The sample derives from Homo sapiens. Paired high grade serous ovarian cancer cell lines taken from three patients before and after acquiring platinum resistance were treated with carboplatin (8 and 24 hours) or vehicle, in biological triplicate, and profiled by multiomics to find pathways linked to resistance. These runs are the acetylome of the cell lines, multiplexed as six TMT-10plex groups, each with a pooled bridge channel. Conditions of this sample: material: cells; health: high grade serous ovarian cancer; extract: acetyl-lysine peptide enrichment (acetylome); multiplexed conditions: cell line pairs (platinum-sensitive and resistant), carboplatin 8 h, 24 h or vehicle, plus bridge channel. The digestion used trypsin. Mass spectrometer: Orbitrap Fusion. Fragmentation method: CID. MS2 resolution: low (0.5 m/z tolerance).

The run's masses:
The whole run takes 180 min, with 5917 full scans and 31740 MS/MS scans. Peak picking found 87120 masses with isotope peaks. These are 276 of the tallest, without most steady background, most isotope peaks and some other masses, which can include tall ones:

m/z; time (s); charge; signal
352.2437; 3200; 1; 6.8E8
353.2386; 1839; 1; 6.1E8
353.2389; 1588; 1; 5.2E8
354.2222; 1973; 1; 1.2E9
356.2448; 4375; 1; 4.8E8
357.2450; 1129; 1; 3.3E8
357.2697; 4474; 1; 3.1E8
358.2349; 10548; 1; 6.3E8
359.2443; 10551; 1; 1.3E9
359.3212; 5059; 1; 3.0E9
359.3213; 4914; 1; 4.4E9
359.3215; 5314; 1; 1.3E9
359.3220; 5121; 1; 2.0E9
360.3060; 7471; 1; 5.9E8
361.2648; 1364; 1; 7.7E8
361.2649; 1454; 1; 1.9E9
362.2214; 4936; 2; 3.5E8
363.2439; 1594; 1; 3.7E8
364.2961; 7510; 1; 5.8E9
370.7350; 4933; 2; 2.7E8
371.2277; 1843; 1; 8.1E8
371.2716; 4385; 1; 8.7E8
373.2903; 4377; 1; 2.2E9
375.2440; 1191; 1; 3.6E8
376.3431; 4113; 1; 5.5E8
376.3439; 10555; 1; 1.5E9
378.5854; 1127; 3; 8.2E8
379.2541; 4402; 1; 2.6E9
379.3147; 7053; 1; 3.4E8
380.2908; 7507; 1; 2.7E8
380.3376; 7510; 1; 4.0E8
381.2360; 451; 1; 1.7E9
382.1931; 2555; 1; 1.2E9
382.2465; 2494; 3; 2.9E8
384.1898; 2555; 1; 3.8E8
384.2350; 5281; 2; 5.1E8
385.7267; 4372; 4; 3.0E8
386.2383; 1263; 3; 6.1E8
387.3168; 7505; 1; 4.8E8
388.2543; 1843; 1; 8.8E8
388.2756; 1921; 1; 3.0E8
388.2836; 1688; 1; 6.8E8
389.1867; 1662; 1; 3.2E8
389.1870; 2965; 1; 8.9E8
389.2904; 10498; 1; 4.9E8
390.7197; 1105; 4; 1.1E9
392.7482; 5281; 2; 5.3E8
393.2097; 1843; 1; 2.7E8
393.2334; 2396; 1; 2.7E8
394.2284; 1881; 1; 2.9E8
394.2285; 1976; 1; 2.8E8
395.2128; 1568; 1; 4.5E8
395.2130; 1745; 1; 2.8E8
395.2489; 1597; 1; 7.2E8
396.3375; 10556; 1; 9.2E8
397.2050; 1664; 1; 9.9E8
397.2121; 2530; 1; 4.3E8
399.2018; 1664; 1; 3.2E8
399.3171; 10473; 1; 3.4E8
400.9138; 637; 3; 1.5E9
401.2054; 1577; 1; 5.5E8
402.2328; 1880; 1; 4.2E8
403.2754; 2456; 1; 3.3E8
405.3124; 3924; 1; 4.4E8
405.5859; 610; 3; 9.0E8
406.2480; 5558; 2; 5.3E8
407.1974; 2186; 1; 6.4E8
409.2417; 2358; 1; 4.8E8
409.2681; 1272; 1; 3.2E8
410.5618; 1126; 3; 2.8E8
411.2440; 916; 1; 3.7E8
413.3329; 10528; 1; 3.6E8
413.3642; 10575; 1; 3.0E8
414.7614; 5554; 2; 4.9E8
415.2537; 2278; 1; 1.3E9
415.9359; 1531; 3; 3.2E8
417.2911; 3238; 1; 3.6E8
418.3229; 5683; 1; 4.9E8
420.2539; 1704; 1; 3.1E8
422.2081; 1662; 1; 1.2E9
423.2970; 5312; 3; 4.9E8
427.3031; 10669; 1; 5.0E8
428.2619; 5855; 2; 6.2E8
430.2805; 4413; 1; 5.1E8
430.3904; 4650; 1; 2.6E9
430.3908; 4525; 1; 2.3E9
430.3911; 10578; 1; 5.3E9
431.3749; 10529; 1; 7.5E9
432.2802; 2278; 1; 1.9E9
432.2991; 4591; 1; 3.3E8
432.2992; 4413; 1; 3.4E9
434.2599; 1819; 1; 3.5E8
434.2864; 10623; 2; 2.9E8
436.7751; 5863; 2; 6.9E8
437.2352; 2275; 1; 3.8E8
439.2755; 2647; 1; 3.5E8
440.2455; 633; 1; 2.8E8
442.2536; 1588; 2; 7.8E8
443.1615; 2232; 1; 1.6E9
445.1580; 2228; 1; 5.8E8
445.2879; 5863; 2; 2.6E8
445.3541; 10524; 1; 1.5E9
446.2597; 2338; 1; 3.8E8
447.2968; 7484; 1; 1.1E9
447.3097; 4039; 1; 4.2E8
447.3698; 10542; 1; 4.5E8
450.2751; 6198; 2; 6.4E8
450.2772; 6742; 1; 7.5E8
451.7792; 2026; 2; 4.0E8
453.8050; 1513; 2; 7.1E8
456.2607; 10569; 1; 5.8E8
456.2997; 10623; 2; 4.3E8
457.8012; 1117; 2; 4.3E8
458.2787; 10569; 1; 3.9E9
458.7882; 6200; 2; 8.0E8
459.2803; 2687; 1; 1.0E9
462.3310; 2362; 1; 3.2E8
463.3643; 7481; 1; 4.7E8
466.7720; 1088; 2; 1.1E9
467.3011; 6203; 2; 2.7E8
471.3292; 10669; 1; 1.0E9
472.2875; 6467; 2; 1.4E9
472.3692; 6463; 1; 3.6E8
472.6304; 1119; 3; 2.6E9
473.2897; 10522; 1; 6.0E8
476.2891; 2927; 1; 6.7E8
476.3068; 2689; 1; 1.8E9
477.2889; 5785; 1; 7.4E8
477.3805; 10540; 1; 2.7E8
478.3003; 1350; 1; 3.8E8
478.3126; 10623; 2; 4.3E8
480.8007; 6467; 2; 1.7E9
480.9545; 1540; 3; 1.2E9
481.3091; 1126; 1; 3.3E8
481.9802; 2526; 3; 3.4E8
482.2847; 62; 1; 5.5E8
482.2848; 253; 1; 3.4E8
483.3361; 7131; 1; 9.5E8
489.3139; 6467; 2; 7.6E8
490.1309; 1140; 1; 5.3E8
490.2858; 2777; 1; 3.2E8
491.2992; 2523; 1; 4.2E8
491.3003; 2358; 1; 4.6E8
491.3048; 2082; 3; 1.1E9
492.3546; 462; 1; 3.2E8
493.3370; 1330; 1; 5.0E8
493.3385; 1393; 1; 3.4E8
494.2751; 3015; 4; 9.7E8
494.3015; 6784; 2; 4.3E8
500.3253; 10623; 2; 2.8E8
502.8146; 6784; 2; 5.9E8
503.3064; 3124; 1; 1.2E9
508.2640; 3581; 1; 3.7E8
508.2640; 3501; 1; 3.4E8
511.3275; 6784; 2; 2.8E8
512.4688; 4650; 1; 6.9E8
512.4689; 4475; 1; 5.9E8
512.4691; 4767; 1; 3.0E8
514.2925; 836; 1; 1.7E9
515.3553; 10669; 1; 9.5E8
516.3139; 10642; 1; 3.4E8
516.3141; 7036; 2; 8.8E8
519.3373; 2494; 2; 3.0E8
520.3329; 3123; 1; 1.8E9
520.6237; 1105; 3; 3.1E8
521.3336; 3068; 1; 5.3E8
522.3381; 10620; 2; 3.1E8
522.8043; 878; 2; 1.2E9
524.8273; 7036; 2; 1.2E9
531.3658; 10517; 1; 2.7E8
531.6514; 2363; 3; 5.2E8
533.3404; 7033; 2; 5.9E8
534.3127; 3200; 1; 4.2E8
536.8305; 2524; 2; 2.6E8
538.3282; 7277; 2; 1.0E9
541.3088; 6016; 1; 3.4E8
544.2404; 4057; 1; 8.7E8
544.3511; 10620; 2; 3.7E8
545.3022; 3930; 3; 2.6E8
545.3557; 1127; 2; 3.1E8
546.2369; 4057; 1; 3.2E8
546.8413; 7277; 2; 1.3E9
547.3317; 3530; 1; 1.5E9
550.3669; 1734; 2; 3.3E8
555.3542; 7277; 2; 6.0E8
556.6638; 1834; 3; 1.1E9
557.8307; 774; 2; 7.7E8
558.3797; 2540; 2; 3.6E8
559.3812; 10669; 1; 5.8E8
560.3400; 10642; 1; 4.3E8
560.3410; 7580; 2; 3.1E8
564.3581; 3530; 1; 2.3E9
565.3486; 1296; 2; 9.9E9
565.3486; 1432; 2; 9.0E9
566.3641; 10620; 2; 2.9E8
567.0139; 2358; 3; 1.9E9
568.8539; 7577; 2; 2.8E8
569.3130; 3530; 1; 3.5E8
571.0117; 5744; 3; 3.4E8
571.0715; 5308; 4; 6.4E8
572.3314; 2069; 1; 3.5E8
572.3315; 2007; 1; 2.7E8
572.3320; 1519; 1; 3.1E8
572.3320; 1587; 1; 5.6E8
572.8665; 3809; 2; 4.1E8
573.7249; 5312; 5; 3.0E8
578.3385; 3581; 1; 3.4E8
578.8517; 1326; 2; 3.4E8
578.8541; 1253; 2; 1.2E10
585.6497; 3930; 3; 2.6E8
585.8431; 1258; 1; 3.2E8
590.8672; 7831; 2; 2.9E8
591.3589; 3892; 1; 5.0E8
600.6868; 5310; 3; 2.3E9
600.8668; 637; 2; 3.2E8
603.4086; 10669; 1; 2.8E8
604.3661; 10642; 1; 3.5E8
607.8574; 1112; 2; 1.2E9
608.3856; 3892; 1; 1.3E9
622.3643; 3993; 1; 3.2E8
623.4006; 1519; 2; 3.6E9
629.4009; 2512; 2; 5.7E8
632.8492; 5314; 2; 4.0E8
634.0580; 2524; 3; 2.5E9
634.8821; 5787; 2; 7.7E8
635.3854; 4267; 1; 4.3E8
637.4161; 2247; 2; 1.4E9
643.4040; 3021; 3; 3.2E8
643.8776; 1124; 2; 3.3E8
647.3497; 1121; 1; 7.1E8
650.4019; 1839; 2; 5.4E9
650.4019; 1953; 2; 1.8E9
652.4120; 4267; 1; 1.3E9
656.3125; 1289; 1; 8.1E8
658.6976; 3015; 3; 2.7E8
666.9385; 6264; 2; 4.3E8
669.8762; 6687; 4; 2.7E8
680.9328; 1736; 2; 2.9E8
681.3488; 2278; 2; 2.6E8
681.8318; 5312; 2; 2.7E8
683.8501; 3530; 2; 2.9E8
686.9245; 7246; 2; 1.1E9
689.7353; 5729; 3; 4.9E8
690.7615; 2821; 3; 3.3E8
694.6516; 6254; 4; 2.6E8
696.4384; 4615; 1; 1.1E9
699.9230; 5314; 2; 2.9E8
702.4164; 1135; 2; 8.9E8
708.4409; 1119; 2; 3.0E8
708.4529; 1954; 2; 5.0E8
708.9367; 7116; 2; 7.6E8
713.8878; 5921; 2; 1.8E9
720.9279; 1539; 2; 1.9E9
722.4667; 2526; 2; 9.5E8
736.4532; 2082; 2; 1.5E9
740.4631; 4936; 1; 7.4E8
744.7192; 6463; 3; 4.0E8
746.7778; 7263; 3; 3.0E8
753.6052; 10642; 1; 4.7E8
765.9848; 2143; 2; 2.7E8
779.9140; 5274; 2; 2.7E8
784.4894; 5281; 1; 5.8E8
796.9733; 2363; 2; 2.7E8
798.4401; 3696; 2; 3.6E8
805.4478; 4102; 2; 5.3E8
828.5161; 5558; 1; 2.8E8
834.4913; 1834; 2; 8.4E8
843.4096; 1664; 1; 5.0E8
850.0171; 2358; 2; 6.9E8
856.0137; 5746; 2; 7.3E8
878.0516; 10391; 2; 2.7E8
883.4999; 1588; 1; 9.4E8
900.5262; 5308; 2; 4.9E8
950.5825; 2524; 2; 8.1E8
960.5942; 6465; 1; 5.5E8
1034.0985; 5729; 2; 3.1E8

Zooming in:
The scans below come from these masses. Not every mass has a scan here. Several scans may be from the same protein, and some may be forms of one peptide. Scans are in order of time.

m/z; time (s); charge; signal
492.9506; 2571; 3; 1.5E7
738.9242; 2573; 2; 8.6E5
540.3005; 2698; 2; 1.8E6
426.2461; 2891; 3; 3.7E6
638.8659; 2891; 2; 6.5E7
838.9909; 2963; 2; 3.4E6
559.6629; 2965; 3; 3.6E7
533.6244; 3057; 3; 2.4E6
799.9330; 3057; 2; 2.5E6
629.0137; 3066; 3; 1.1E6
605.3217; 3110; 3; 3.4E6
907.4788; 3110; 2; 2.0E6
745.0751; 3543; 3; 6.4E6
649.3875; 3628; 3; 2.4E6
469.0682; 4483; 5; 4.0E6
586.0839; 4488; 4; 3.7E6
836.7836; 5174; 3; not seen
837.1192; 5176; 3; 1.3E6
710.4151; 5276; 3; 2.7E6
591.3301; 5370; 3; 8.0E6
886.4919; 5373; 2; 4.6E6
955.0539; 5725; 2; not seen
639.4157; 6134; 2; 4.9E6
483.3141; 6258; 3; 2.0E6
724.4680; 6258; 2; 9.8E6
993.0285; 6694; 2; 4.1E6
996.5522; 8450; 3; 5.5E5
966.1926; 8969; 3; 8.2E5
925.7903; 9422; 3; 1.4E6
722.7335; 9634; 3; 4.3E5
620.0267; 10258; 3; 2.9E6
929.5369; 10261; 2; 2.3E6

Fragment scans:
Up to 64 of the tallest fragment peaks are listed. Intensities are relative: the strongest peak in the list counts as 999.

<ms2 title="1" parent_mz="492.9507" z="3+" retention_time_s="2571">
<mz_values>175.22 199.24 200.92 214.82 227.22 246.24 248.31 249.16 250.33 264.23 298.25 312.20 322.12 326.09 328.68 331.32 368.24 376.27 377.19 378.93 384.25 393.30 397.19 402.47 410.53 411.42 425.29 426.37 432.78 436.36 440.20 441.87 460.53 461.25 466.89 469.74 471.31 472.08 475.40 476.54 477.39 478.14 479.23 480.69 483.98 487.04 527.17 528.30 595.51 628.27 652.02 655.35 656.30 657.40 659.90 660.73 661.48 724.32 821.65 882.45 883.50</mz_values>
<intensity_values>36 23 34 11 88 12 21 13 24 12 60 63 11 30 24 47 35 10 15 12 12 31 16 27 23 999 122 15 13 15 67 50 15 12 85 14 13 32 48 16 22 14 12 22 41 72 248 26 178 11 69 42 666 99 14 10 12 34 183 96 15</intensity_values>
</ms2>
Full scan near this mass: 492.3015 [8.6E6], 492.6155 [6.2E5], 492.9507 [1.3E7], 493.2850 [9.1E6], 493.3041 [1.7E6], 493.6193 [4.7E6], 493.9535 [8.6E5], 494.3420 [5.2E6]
Fragment annotation: 175.22: y1, 312.20: y2, 425.29: y3, 595.51: y5, 298.25: y5(2+), 724.32: y6, 821.65: y7, 411.42: y7(2+), 331.32: b1, 656.30: b4, 882.45: b6, 441.87: b6(2+), 652.02: b10(2+), 466.89: y8-H2O(2+), 368.24: b5-H2O(2+), 527.17: b3 or b8(2+), 426.37: y3+i, 657.40: b4+i, 883.50: b6+i
Sequence: [TMT6plex]-TPVEPEVAIHR
Reliability: 0.99
Source protein: Small ribosomal subunit protein uS10 (RPS20, P60866)

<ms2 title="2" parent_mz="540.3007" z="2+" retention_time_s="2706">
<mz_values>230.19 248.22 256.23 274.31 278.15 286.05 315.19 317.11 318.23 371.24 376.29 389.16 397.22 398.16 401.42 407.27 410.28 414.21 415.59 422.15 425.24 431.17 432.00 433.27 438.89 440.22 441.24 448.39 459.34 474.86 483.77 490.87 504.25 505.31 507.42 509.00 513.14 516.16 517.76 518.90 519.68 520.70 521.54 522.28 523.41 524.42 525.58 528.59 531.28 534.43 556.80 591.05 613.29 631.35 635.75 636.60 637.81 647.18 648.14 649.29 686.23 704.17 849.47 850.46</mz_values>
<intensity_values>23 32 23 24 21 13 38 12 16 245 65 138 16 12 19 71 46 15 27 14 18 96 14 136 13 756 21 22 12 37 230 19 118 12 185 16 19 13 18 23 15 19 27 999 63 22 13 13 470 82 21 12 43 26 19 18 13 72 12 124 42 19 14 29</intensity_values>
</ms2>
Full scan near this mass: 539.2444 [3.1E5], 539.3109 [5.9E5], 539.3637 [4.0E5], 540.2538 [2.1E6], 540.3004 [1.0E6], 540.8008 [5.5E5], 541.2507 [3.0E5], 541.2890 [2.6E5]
Fragment annotation: 376.29: y1, 433.27: y2, 534.43: y3, 649.29: y4, 410.28: y5(2+), 483.77: y6(2+), 431.17: b3, 647.18: b5, 631.35: y4-H2O, 686.23: b6-H2O, 531.28: precursor-H2O(2+), 432.00: b3+i, 648.14: b5+i
Sequence: [Acetyl]-AFK[Acetyl]DTGK[TMT6plex]
Reliability: 0.99
Source protein: Small ribosomal subunit protein uS10 (RPS20, P60866)

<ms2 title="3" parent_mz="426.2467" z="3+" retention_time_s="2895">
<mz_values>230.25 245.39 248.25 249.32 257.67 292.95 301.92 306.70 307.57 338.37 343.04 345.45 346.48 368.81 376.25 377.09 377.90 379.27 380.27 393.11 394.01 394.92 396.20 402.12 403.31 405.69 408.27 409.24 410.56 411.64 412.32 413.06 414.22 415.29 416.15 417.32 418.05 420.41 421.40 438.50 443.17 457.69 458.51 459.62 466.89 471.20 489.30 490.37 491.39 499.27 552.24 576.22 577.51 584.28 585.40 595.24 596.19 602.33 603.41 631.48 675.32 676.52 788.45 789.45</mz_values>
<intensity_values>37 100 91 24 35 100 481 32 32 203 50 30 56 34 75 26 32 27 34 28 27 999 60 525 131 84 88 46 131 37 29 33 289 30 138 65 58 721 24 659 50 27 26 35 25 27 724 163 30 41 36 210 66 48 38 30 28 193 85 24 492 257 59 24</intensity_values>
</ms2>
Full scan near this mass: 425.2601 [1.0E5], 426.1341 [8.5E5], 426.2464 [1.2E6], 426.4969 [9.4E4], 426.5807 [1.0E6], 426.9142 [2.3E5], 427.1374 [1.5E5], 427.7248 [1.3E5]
Fragment annotation: 402.12: y3, 489.30: y4, 245.39: y4(2+), 602.33: y5, 301.92: y5(2+), 576.22: b4, 675.32: b5, 338.37: b5(2+), 788.45: b6, 394.92: b6(2+), 438.50: b7(2+), 471.20: y4-H2O, 420.41: precursor-H2O(3+), 403.31: y3+i, 490.37: y4+i, 603.41: y5+i, 789.45: b6+i
Sequence: [TMT6plex]-ASMGVLSGK[Acetyl]R
Reliability: 0.99
Source protein: TP53-binding protein 1 (TP53BP1, Q12888)

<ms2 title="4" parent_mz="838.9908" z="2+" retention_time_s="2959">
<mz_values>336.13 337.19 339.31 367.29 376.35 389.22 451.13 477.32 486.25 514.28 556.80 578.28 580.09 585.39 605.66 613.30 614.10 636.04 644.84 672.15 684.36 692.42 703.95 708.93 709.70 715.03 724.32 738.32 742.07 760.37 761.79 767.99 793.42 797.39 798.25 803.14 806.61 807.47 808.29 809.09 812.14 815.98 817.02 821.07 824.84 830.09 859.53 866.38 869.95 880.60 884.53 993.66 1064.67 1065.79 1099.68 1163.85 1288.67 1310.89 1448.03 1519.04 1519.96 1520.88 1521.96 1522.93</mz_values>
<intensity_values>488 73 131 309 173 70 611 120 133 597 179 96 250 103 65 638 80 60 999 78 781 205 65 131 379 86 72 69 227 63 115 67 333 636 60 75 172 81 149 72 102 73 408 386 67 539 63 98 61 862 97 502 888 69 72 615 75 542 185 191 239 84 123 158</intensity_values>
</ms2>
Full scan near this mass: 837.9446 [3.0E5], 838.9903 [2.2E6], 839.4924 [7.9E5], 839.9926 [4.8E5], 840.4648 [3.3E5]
Fragment annotation: 376.35: y1, 477.32: y2, 578.28: y3, 692.42: y4, 793.42: y5, 880.60: y6, 993.66: y7, 1064.67: y8, 1163.85: y9, 1310.89: y10, 367.29: b1, 514.28: b2, 613.30: b3, 684.36: b4, 797.39: b5, 884.53: b6, 1099.68: b8, 866.38: b6-H2O, 339.31: a1, 486.25: a2, 585.39: a3, 830.09: precursor-H2O(2+), 798.25: b5+i, 1065.79: y8+i
Sequence: [TMT6plex]-HFVALSTNTTK[TMT6plex]
Reliability: 0.99
Source protein: Glucose-6-phosphate isomerase (GPI, P06744)

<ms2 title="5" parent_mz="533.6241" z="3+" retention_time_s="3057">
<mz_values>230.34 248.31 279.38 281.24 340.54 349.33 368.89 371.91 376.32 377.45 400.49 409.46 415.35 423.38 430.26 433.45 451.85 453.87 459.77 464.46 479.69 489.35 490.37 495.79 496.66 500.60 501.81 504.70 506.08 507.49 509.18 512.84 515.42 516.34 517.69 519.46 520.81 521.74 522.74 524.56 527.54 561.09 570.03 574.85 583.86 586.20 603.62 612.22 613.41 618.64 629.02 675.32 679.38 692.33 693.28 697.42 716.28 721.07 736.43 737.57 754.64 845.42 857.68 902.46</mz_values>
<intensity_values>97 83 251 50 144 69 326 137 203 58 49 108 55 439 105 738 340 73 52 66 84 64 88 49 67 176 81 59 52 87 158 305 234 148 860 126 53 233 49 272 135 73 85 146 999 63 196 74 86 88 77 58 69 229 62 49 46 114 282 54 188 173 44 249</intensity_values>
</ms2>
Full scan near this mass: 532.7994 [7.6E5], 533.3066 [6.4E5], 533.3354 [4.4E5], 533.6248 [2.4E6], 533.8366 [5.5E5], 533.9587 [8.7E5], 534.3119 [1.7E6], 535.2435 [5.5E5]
Fragment annotation: 376.32: y1, 433.45: y2, 697.42: y4, 349.33: y4(2+), 754.64: y5, 613.41: y8(2+), 409.46: y8(3+), 489.35: b3, 675.32: b4, 845.42: b5, 423.38: b5(2+), 902.46: b6, 451.85: b6(2+), 583.86: b8(2+), 415.35: y2-H2O, 679.38: y4-H2O, 368.89: y5-H2O(2+), 574.85: b8-H2O(2+), 377.45: y1+i
Sequence: [TMT6plex]-SGDWK[Acetyl]GYTGK[TMT6plex]
Reliability: 0.99
Source protein: Glucose-6-phosphate isomerase (GPI, P06744)

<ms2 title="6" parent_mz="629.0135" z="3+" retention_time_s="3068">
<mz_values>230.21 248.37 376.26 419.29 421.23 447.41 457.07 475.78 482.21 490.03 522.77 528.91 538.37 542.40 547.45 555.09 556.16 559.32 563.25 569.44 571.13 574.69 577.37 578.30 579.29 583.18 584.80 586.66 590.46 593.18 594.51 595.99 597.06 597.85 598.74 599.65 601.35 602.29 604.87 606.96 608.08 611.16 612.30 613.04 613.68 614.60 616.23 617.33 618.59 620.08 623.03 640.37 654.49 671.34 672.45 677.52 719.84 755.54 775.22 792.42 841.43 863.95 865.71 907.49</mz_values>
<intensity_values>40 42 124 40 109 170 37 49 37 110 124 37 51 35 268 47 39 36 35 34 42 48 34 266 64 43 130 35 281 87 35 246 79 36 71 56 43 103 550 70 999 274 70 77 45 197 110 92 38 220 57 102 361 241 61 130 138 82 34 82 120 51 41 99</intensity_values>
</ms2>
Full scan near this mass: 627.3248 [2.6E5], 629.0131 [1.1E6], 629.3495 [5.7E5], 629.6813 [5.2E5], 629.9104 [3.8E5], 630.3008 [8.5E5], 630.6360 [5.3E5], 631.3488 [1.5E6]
Fragment annotation: 376.26: y1, 447.41: y2, 578.30: y3, 677.52: y4, 792.42: y5, 907.49: y6, 522.77: y7(2+), 608.08: y8(2+), 671.34: b4, 841.43: b5, 421.23: b5(2+), 490.03: b6(2+), 547.45: b7(2+), 604.87: b8(2+), 654.49: b9(2+), 719.84: b10(2+), 755.54: b11(2+), 595.99: b8-H2O(2+), 579.29: y3+i, 672.45: b4+i
Sequence: [TMT6plex]-VINDK[Acetyl]HDDVMAK[TMT6plex]
Reliability: 0.99
Source protein: 26S proteasome non-ATPase regulatory subunit 1 (PSMD1, Q99460)

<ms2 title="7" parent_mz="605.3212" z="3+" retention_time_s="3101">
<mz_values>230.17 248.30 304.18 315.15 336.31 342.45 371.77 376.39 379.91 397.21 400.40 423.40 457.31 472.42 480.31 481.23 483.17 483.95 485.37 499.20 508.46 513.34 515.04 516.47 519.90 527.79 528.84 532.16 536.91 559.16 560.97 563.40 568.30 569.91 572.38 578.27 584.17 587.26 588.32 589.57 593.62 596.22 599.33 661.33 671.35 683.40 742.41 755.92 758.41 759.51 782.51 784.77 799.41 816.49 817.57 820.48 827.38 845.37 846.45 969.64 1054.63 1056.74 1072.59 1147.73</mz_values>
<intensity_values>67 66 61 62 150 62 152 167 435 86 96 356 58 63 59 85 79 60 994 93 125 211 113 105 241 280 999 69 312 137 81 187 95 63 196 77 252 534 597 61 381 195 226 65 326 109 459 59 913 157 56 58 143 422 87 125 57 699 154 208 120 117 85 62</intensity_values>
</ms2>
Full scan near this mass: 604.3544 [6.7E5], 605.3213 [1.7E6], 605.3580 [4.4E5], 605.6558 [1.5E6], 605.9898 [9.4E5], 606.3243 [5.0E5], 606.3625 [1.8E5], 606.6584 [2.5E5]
Fragment annotation: 304.18: y2, 532.16: y4, 661.33: y5, 758.41: y6, 379.91: y6(2+), 845.37: y7, 423.40: y7(2+), 508.46: y8(2+), 1072.59: y9, 536.91: y9(2+), 472.42: b2, 671.35: b4, 336.31: b4(2+), 742.41: b5, 799.41: b6, 969.64: b7, 485.37: b7(2+), 528.84: b8(2+), 755.92: b12(2+), 820.48: b13(2+), 827.38: y7-H2O, 499.20: y8-H2O(2+), 527.79: y9-H2O(2+), 563.40: y10-H2O(2+), 782.51: b6-NH3, 519.90: b8-H2O(2+), 568.30: b9-H2O(2+), 572.38: a3 or y10(2+), 759.51: y6+i, 846.45: y7+i
Sequence: [TMT6plex]-ELQAAGK[Acetyl]SPEDLER
Reliability: 0.99
Source protein: Glucose-6-phosphate isomerase (GPI, P06744)

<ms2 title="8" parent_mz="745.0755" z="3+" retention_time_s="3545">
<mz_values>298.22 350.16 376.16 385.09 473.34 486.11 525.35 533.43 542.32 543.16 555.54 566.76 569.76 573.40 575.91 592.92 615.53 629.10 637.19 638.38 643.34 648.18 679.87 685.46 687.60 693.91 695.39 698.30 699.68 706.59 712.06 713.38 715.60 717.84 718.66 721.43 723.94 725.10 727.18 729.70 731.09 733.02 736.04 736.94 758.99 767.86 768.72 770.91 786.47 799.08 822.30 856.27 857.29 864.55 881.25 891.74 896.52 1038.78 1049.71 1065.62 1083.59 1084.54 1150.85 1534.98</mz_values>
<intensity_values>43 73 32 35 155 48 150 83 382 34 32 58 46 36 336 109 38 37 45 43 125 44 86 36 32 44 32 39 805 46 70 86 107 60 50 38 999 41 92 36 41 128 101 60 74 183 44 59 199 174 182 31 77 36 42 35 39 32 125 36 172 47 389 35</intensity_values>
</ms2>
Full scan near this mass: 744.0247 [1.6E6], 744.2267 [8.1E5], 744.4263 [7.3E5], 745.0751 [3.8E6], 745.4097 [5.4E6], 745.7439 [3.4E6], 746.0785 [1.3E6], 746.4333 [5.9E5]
Fragment annotation: 376.16: y1, 473.34: y2, 699.68: y4, 786.47: y5, 1083.59: y8, 542.32: y8(2+), 592.92: y9(2+), 706.59: y11(2+), 822.30: b6, 1049.71: b8, 525.35: b8(2+), 1150.85: b9, 575.91: b9(2+), 723.94: b12(2+), 1534.98: b13, 767.86: b13(2+), 881.25: b15(2+), 1065.62: y8-H2O, 533.43: y8-H2O(2+), 679.87: b11-H2O(2+), 715.60: b12-H2O(2+), 1084.54: y8+i
Sequence: [TMT6plex]-TSSAFVGK[Acetyl]TPEASPEPK[TMT6plex]
Reliability: 0.99
Source protein: 26S proteasome non-ATPase regulatory subunit 1 (PSMD1, Q99460)

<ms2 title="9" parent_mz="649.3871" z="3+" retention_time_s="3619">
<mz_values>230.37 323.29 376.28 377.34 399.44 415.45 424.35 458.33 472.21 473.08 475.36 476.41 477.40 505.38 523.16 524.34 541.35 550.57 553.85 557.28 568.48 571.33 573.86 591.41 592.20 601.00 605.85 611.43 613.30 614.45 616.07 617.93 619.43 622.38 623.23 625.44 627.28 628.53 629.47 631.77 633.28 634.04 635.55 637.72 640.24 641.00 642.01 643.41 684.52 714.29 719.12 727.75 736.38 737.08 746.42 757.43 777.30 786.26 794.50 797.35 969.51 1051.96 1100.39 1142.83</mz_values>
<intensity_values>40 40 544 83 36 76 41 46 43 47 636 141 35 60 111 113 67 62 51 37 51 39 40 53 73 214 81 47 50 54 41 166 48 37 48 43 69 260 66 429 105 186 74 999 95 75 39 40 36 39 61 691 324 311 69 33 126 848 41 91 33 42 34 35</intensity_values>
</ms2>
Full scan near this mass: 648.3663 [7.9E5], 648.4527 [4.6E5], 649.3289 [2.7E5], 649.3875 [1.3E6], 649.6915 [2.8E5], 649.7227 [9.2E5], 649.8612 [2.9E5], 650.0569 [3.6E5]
Relative to scan 4, this peptide measures about 269.17 Da heavier. Shared peaks include scan 4's b3, b4, b5 and y1. Shifted by that mass: that scan's y2 to 746.42 (y4 here).
Fragment annotation: 376.28: y1, 475.36: y2, 746.42: y4, 631.77: y9(2+), 613.30: b3, 684.52: b4, 797.35: b5, 601.00: b9(2+), 736.38: b11(2+), 786.26: b12(2+), 524.34: b12(3+), 458.33: y2-NH3, 628.53: y3-NH3, 523.16: y7-H2O(2+) or y7-NH3(2+), 777.30: b12-H2O(2+) or b12-NH3(2+), 377.34: y1+i, 476.41: y2+i, 629.47: y3-NH3+i
Sequence: [TMT6plex]-HFVALSTNTTK[Acetyl]VK[TMT6plex]
Reliability: 0.99
Source protein: Glucose-6-phosphate isomerase (GPI, P06744)

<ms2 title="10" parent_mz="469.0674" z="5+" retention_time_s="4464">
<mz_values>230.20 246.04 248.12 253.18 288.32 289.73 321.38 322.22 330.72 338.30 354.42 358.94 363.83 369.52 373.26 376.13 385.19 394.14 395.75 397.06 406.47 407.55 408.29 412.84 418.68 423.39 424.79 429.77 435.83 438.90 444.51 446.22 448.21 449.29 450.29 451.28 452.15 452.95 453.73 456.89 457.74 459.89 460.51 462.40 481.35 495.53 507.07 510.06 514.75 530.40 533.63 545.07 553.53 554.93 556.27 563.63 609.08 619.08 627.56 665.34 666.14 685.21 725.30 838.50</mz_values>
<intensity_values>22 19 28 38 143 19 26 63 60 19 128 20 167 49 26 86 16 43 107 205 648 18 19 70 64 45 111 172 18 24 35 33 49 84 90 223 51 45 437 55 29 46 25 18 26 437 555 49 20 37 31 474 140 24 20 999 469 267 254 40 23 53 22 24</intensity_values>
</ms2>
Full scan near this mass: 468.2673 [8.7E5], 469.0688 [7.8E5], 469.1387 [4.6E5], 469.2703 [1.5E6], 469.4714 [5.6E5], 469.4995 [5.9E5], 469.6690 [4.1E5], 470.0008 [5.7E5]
Fragment annotation: 288.32: y2, 450.29: y7(2+), 507.07: y8(2+), 563.63: y9(2+), 376.13: y9(3+), 627.56: y10(2+), 429.77: b5(2+), 545.07: b7(2+), 609.08: b8(2+), 406.47: b8(3+)
Sequence: [TMT6plex]-QHLHLMVQLLRPQDDIR
Reliability: 0.90
Source protein: Protein phosphatase Slingshot homolog 3 (SSH3, Q8TE77)

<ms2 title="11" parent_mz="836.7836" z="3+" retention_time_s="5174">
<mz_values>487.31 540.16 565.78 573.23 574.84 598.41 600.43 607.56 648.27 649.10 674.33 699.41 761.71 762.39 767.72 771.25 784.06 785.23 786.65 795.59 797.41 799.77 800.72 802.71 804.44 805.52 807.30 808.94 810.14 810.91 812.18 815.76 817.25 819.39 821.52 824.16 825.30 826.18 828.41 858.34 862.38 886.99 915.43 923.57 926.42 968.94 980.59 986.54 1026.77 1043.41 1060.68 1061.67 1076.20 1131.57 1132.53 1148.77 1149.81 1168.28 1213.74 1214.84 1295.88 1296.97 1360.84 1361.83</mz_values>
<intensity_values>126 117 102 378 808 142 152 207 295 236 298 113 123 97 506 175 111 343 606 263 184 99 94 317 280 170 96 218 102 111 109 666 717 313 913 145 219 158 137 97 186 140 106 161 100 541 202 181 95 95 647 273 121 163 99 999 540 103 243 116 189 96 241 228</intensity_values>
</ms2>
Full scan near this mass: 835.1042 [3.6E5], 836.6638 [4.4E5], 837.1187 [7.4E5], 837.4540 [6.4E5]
Fragment annotation: 487.31: y4, 600.43: y5, 699.41: y6, 786.65: y7, 923.57: y8, 980.59: y9, 1148.77: y11, 574.84: y11(2+), 1295.88: y12, 762.39: y14(2+), 797.41: y15(2+), 968.94: y19(2+), 573.23: b3, 674.33: b4, 858.34: b6, 915.43: b7, 986.54: b8, 1213.74: b10, 607.56: b10(2+), 1360.84: b11, 862.38: b15(2+), 1149.81: y11+i, 1214.84: b10+i, 1296.97: y12+i, 1361.83: b11+i
Sequence: [TMT6plex]-LDDTPSGAGK[Acetyl]FPAGHSVIQLAR
Reliability: 0.99
Source protein: Chromobox protein homolog 8 (CBX8, Q9HC52)

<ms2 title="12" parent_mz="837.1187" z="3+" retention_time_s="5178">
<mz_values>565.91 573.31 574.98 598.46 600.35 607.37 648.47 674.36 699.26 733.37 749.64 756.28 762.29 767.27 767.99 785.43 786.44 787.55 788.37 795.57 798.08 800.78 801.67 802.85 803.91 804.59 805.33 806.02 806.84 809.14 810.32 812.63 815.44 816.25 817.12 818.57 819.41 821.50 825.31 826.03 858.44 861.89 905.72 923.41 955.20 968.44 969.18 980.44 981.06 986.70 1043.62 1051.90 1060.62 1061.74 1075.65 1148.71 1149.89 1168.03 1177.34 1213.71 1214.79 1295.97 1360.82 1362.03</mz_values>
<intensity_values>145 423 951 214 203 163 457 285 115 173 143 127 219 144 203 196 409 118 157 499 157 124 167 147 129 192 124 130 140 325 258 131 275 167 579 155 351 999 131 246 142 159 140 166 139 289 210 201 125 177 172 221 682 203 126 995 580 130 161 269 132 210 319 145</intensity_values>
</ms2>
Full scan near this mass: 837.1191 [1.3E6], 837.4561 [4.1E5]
Fragment annotation: 600.35: y5, 786.44: y7, 923.41: y8, 980.44: y9, 1148.71: y11, 574.98: y11(2+), 1295.97: y12, 648.47: y12(2+), 733.37: y13(2+), 762.29: y14(2+), 826.03: y16(2+), 573.31: b3, 674.36: b4, 858.44: b6, 986.70: b8, 1043.62: b9, 1213.71: b10, 607.37: b10(2+), 1360.82: b11, 955.20: b17(2+), 1075.65: b19(2+), 1168.03: b21(2+), 968.44: y19(2+) or b8-H2O, 787.55: y7+i, 1149.89: y11+i, 1214.79: b10+i
Sequence: [TMT6plex]-LDDTPSGAGK[Acetyl]FPAGHSVIQLAR selected as M+1
Reliability: 0.99
Source protein: Chromobox protein homolog 8 (CBX8, Q9HC52)

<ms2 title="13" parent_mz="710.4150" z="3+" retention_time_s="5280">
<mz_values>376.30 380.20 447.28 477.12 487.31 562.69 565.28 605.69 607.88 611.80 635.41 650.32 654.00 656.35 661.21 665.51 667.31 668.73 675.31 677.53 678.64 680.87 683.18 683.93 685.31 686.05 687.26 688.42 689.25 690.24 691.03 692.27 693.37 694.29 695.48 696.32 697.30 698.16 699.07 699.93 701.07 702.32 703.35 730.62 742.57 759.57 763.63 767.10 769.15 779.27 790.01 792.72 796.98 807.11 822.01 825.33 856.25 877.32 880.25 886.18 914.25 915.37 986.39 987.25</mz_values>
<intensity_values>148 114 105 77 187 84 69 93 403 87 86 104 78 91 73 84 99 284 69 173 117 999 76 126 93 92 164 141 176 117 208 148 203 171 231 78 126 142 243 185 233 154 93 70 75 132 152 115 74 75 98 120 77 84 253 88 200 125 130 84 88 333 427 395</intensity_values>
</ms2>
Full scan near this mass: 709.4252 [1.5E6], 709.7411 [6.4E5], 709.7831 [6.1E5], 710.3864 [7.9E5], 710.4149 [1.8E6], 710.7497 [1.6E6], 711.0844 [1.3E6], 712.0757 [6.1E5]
Fragment annotation: 376.30: y1, 759.57: y4, 607.88: y8(2+), 665.51: y9(2+), 822.01: y12(2+), 487.31: b3, 687.26: b5, 686.05: b11(2+), 877.32: b14(2+), 915.37: b7 or y14(2+)
Sequence: [TMT6plex]-AADISLDNLVEGK[Acetyl]RK[TMT6plex]
Reliability: 0.95
Source protein: TP53-binding protein 1 (TP53BP1, Q12888)

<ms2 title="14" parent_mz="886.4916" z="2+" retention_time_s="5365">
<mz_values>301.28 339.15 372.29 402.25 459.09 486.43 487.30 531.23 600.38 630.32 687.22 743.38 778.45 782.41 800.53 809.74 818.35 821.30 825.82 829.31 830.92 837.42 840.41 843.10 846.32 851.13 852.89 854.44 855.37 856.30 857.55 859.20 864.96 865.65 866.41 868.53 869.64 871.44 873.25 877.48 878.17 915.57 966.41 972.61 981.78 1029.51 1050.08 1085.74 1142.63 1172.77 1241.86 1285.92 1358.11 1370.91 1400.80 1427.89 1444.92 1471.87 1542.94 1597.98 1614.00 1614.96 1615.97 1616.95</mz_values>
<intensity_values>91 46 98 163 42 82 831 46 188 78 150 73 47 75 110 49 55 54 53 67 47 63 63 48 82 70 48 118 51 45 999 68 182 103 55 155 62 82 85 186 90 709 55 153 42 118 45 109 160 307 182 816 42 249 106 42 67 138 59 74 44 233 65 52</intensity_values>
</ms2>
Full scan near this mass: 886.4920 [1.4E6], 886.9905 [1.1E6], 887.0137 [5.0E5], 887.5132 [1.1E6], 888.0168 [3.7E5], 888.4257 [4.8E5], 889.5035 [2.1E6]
Fragment annotation: 402.25: y3, 531.23: y4, 630.32: y5, 743.38: y6, 857.55: y7, 972.61: y8, 1085.74: y9, 1172.77: y10, 1285.92: y11, 1400.80: y12, 1471.87: y13, 301.28: b1, 372.29: b2, 487.30: b3, 600.38: b4, 800.53: b6, 915.57: b7, 1029.51: b8, 1142.63: b9, 1241.86: b10, 1370.91: b11, 1427.89: b12, 1597.98: b13, 782.41: b6-H2O, 877.48: precursor-H2O(2+)
Sequence: [TMT6plex]-AADISLDNLVEGK[Acetyl]R
Reliability: 0.99
Source protein: TP53-binding protein 1 (TP53BP1, Q12888)

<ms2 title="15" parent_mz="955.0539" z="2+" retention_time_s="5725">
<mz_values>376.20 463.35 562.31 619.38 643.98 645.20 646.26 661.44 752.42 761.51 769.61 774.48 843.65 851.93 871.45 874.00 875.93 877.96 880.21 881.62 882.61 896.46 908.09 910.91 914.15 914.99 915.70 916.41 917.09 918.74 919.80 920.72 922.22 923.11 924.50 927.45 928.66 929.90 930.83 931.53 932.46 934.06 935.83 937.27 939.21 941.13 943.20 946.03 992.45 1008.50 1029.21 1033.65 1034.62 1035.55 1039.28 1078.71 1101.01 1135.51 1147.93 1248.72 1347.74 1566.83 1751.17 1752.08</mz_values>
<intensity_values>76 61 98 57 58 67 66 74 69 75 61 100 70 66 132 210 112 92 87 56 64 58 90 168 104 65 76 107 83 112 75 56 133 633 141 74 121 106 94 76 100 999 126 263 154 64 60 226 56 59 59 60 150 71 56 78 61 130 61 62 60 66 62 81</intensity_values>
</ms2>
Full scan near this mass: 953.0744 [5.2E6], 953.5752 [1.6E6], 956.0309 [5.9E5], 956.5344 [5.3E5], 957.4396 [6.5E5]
Fragment annotation: 376.20: y1, 463.35: y2, 562.31: y3, 661.44: y4, 774.48: y5, 752.42: b4, 1135.51: b9, 1248.72: b10, 1347.74: b11, 1008.50: a8, 946.03: precursor-H2O(2+)
Sequence: [TMT6plex]-TFNC[Carbamidomethyl]GVGAVLVVSK[TMT6plex]
Reliability: 0.90
Source protein: Trifunctional purine biosynthetic protein adenosine-3 (GART, P22102)

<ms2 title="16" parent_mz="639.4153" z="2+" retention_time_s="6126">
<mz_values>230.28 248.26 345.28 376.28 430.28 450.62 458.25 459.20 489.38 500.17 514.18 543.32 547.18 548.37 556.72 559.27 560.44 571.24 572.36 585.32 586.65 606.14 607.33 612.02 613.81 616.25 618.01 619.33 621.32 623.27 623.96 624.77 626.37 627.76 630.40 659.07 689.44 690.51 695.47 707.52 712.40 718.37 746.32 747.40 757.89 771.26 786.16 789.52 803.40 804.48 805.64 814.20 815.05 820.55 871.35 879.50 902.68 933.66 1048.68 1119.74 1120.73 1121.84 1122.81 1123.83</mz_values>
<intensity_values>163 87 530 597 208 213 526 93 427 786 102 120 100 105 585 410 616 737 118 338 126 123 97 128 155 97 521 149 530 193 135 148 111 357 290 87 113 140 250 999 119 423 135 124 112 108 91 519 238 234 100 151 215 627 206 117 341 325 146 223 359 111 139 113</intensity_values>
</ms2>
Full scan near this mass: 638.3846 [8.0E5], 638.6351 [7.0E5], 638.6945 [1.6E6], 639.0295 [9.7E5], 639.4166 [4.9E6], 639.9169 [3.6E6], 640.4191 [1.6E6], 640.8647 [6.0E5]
Fragment annotation: 376.28: y1, 489.38: y2, 560.44: y3, 707.52: y4, 820.55: y5, 933.66: y6, 345.28: b1, 458.25: b2, 571.24: b3, 718.37: b4, 789.52: b5, 902.68: b6, 430.28: a2, 543.32: a3 or y3-NH3, 630.40: precursor-H2O(2+), 459.20: b2+i, 572.36: b3+i
Sequence: [TMT6plex]-DIIFAIK[TMT6plex]
Reliability: 0.90
Competing matches: [TMT6plex]-DLIFALK[TMT6plex], 0.05
Leucine and isoleucine cannot be told apart here.
Source protein: Pyruvate dehydrogenase E1 component subunit beta, mitochondrial (PDHB, P11177) (or a close relative)

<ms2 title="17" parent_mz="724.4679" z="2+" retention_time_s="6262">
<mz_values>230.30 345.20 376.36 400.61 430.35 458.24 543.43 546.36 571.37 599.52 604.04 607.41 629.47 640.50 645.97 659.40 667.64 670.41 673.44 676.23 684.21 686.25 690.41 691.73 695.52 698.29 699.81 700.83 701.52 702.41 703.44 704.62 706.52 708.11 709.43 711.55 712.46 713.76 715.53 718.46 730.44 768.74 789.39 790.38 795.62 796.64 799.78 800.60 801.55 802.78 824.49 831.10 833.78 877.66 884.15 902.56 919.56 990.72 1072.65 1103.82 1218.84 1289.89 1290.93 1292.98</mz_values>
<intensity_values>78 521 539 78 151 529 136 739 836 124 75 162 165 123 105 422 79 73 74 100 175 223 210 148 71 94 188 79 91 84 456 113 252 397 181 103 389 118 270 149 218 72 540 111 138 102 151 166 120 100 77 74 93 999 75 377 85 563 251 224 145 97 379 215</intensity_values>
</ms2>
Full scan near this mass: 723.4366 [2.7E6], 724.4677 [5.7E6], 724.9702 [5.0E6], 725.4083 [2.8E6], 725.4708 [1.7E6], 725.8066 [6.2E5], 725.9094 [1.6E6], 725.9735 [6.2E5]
Compared with scan 16, the neutral mass is about 170.11 Da heavier. Shared peaks include that scan's b1, b2, b3, b4, b5, b6 and y1. Shifted by that mass: that scan's y2 to 659.40 (y3 here), y3 to 730.44 (y4 here), y4 to 877.66 (y5 here), y5 to 990.72 (y6 here), y6 to 1103.82 (y7 here).
Fragment annotation: 376.36: y1, 546.36: y2, 659.40: y3, 730.44: y4, 877.66: y5, 990.72: y6, 1103.82: y7, 345.20: b1, 458.24: b2, 571.37: b3, 718.46: b4, 789.39: b5, 902.56: b6, 1072.65: b7, 430.35: a2, 543.43: a3, 715.53: precursor-H2O(2+), 790.38: b5+i
Sequence: [TMT6plex]-DIIFAIK[Acetyl]K[TMT6plex]
Reliability: 0.99
Source protein: Pyruvate dehydrogenase E1 component subunit beta, mitochondrial (PDHB, P11177)

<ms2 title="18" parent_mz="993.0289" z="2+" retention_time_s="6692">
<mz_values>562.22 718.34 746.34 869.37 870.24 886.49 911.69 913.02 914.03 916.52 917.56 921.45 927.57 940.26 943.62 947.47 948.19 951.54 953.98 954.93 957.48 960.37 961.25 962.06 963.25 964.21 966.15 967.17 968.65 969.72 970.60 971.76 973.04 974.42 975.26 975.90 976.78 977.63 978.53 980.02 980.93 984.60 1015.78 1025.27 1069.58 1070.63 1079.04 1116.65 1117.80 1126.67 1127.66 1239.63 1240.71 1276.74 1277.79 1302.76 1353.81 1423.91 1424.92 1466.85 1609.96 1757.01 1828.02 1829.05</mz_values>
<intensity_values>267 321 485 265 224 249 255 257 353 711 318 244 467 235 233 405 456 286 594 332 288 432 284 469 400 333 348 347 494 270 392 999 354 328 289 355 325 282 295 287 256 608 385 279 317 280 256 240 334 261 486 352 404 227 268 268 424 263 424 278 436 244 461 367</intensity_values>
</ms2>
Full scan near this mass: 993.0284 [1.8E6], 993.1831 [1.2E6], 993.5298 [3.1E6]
Fragment annotation: 746.34: y7, 916.52: y9, 1015.78: y10, 1116.65: y11, 1276.74: y12, 1423.91: y13, 562.22: b3, 869.37: b5, 970.60: b6, 1069.58: b7, 1126.67: b8, 1239.63: b9, 917.56: y9+i
Sequence: [TMT6plex]-FGQFC[Carbamidomethyl]TVGILINSGSR
Reliability: 0.90
Source protein: Mitochondrial-processing peptidase subunit alpha (PMPCA, Q10713)

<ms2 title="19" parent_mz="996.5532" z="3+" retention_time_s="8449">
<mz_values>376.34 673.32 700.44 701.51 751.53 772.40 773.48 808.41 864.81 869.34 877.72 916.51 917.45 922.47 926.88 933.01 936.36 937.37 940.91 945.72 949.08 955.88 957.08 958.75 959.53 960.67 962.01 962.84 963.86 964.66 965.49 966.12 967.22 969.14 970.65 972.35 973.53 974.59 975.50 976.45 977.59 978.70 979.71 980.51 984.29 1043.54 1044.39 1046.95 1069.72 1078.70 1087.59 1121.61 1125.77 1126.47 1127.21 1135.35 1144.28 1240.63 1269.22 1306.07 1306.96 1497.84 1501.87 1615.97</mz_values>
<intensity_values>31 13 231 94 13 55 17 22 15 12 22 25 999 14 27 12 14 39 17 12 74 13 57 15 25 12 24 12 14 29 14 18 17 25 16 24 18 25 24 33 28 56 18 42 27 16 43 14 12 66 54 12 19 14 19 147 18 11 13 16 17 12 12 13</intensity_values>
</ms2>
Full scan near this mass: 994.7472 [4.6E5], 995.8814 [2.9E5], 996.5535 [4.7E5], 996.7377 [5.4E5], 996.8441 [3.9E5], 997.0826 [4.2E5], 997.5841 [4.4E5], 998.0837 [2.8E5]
Fragment annotation: 376.34: y1, 700.44: y4, 772.40: b6, 808.41: b13(2+), 1135.35: b19-NH3(2+), 701.51: y4+i, 773.48: b6+i
Sequence: [TMT6plex]-VTGADVPMPYAK[Acetyl]ILEDNSIPQVK[TMT6plex] selected as M+2
Reliability: 0.75
Source protein: Pyruvate dehydrogenase E1 component subunit beta, mitochondrial (PDHB, P11177), if the peptide is right

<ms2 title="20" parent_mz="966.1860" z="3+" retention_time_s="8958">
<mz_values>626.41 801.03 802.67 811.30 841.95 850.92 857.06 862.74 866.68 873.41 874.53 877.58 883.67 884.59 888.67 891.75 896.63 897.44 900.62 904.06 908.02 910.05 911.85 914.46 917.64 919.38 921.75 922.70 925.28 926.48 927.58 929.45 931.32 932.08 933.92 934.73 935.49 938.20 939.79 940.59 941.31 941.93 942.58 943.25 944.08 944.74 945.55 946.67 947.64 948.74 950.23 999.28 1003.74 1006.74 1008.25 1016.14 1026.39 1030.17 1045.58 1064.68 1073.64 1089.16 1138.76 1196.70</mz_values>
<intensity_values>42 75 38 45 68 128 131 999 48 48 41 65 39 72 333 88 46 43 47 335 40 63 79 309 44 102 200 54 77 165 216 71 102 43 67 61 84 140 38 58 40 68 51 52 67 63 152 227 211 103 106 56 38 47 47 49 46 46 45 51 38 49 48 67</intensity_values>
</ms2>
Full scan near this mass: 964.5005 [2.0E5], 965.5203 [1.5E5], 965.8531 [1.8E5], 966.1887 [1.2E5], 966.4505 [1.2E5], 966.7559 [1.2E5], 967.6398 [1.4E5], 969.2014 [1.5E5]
Fragment annotation: nothing assigned
Sequence: no confident match

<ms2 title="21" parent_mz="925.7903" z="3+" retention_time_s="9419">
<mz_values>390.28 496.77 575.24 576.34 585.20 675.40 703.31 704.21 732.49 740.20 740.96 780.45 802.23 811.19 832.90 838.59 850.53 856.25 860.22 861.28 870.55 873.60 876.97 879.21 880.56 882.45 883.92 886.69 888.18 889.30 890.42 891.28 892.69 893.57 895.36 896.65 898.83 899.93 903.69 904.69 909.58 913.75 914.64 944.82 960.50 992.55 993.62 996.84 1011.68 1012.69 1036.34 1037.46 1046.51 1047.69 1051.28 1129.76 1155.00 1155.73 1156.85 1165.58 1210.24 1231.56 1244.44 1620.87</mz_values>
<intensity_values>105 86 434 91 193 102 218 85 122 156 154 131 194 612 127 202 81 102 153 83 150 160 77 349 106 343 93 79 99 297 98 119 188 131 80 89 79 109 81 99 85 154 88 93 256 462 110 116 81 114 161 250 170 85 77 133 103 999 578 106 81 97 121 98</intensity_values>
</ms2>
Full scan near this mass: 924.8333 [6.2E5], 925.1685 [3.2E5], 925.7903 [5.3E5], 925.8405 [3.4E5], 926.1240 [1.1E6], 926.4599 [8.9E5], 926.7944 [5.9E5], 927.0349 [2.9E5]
Fragment annotation: 390.28: y3, 575.24: y5, 703.31: y6, 889.30: y7, 1036.34: y8, 1165.58: y9, 1620.87: y13, 811.19: y13(2+), 892.69: y14(2+), 780.45: b5, 879.21: b6, 992.55: b7, 1155.73: b8, 870.55: b13(2+), 1037.46: b15(2+), 1129.76: b17(2+), 1244.44: b19(2+), 576.34: y5+i, 704.21: y6+i, 890.42: y7+i, 993.62: b7+i, 1156.85: b8+i
Sequence: [TMT6plex]-SWGGYVLYPQVMEFWQGQTNR
Reliability: 0.99
Source protein: Pyridoxine-5'-phosphate oxidase (PNPO, Q9NVS9)

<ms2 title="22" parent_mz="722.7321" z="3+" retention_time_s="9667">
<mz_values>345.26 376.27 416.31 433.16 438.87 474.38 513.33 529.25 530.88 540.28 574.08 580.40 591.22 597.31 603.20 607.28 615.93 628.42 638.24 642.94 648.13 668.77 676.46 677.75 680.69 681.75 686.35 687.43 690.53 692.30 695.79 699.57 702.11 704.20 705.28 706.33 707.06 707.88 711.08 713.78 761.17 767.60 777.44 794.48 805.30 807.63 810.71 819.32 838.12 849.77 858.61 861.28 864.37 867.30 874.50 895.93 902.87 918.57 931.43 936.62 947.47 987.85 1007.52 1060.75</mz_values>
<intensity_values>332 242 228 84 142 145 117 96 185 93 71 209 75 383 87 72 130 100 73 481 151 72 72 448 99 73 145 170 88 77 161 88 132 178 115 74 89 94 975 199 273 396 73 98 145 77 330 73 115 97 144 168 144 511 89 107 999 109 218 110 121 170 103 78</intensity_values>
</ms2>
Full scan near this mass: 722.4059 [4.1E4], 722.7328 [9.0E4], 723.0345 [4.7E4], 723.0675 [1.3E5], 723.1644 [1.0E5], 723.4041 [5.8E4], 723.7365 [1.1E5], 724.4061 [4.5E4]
Fragment annotation: 376.27: y1, 513.33: y2, 805.30: y4, 936.62: y5, 1007.52: y6, 819.32: b5, 947.47: b7, 474.38: b7(2+), 1060.75: b8, 530.88: b8(2+), 615.93: b10(2+), 895.93: b14(2+), 580.40: b9(2+) or y13(3+), 918.57: y14(2+) or y5-H2O
Sequence: [TMT6plex]-TPFMLGALVAMYEHK[TMT6plex]
Reliability: 0.90
Source protein: Glucose-6-phosphate isomerase (GPI, P06744)

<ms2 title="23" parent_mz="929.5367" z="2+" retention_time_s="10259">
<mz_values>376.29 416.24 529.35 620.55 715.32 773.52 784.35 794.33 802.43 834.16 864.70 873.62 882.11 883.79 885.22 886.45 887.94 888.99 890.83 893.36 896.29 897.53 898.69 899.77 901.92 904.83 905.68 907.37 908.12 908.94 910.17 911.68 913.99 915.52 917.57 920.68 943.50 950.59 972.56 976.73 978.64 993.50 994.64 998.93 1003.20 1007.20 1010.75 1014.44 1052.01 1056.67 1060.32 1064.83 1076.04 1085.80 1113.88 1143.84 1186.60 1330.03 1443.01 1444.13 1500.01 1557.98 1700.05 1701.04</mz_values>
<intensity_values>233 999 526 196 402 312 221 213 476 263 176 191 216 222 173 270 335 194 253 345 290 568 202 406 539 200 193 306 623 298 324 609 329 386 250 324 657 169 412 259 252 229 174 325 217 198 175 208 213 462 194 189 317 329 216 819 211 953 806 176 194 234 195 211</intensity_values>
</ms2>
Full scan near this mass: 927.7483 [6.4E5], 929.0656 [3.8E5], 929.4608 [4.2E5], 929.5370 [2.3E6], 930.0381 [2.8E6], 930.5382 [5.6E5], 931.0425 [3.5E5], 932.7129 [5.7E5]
Fragment annotation: 773.52: y7, 886.45: y8, 943.50: y9, 1056.67: y10, 1143.84: y11, 1443.01: y13, 1557.98: y14, 416.24: b2, 529.35: b3, 715.32: b4, 802.43: b5, 915.52: b6, 972.56: b7, 1186.60: b9, 1500.01: b12, 784.35: b5-H2O, 897.53: b6-H2O, 920.68: precursor-H2O(2+), 898.69: b6-H2O+i, 1444.13: y13+i
Sequence: [TMT6plex]-ADIWSLGITAIELAR
Reliability: 0.99
Source protein: Serine/threonine-protein kinase 24 (STK24, Q9Y6E0)

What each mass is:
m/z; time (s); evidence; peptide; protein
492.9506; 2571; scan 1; [TMT6plex]-TPVEPEVAIHR; RPS20
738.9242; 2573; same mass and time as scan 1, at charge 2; [TMT6plex]-TPVEPEVAIHR; RPS20
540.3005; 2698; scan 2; [Acetyl]-AFK[Acetyl]DTGK[TMT6plex]; RPS20
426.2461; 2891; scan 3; [TMT6plex]-ASMGVLSGK[Acetyl]R; TP53BP1
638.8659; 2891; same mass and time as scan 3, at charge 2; [TMT6plex]-ASMGVLSGK[Acetyl]R; TP53BP1
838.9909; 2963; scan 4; [TMT6plex]-HFVALSTNTTK[TMT6plex]; GPI
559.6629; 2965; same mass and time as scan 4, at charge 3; [TMT6plex]-HFVALSTNTTK[TMT6plex]; GPI
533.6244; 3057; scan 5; [TMT6plex]-SGDWK[Acetyl]GYTGK[TMT6plex]; GPI
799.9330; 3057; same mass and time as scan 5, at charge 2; [TMT6plex]-SGDWK[Acetyl]GYTGK[TMT6plex]; GPI
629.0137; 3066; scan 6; [TMT6plex]-VINDK[Acetyl]HDDVMAK[TMT6plex]; PSMD1
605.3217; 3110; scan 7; [TMT6plex]-ELQAAGK[Acetyl]SPEDLER; GPI
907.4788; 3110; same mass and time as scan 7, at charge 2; [TMT6plex]-ELQAAGK[Acetyl]SPEDLER; GPI
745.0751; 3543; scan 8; [TMT6plex]-TSSAFVGK[Acetyl]TPEASPEPK[TMT6plex]; PSMD1
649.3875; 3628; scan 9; [TMT6plex]-HFVALSTNTTK[Acetyl]VK[TMT6plex]; GPI
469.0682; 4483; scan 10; [TMT6plex]-QHLHLMVQLLRPQDDIR; SSH3
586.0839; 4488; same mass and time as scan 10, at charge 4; [TMT6plex]-QHLHLMVQLLRPQDDIR; SSH3
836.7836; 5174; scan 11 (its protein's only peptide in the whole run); [TMT6plex]-LDDTPSGAGK[Acetyl]FPAGHSVIQLAR; CBX8 (rests on one peptide)
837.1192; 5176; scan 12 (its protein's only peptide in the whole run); [TMT6plex]-LDDTPSGAGK[Acetyl]FPAGHSVIQLAR selected as M+1; CBX8 (rests on one peptide)
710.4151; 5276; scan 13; [TMT6plex]-AADISLDNLVEGK[Acetyl]RK[TMT6plex]; TP53BP1
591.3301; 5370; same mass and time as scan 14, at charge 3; [TMT6plex]-AADISLDNLVEGK[Acetyl]R; TP53BP1
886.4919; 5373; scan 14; [TMT6plex]-AADISLDNLVEGK[Acetyl]R; TP53BP1
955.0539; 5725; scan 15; [TMT6plex]-TFNC[Carbamidomethyl]GVGAVLVVSK[TMT6plex]; GART
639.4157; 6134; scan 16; [TMT6plex]-DIIFAIK[TMT6plex]; PDHB (or a close relative)
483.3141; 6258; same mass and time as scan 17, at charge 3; [TMT6plex]-DIIFAIK[Acetyl]K[TMT6plex]; PDHB
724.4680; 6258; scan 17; [TMT6plex]-DIIFAIK[Acetyl]K[TMT6plex]; PDHB
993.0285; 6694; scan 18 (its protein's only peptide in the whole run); [TMT6plex]-FGQFC[Carbamidomethyl]TVGILINSGSR; PMPCA (rests on one peptide)
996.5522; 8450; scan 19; [TMT6plex]-VTGADVPMPYAK[Acetyl]ILEDNSIPQVK[TMT6plex] selected as M+2 (uncertain); PDHB, if the peptide is right
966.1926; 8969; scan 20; unknown; -
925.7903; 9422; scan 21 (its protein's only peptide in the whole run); [TMT6plex]-SWGGYVLYPQVMEFWQGQTNR; PNPO (rests on one peptide)
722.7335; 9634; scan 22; [TMT6plex]-TPFMLGALVAMYEHK[TMT6plex]; GPI
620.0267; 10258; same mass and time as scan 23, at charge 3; [TMT6plex]-ADIWSLGITAIELAR; STK24
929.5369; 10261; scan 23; [TMT6plex]-ADIWSLGITAIELAR; STK24

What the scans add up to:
- Scans 1 and 2: 2 peptides of Small ribosomal subunit protein uS10 (RPS20, P60866). These scans cover residues 2-19 of its 119 residues.
- Scans 3, 13 and 14: 3 peptides of TP53-binding protein 1 (TP53BP1, Q12888). These scans cover residues 1614-1628 and 1659-1668 of its 1972 residues.
- Scans 4, 5, 7, 9 and 22: 5 peptides of Glucose-6-phosphate isomerase (GPI, P06744). These scans cover residues 138-147, 242-254, 448-461 and 483-497 of its 558 residues.
- Scans 6 and 8: 2 peptides of 26S proteasome non-ATPase regulatory subunit 1 (PSMD1, Q99460). These scans cover residues 303-319 and 716-727 of its 953 residues.
- Scans 16 and 17: 2 peptides of Pyruvate dehydrogenase E1 component subunit beta, mitochondrial (PDHB, P11177). These scans cover residues 348-355 of its 359 residues. 1 of the peptides could also come from a close relative. Scan 19 may belong here too.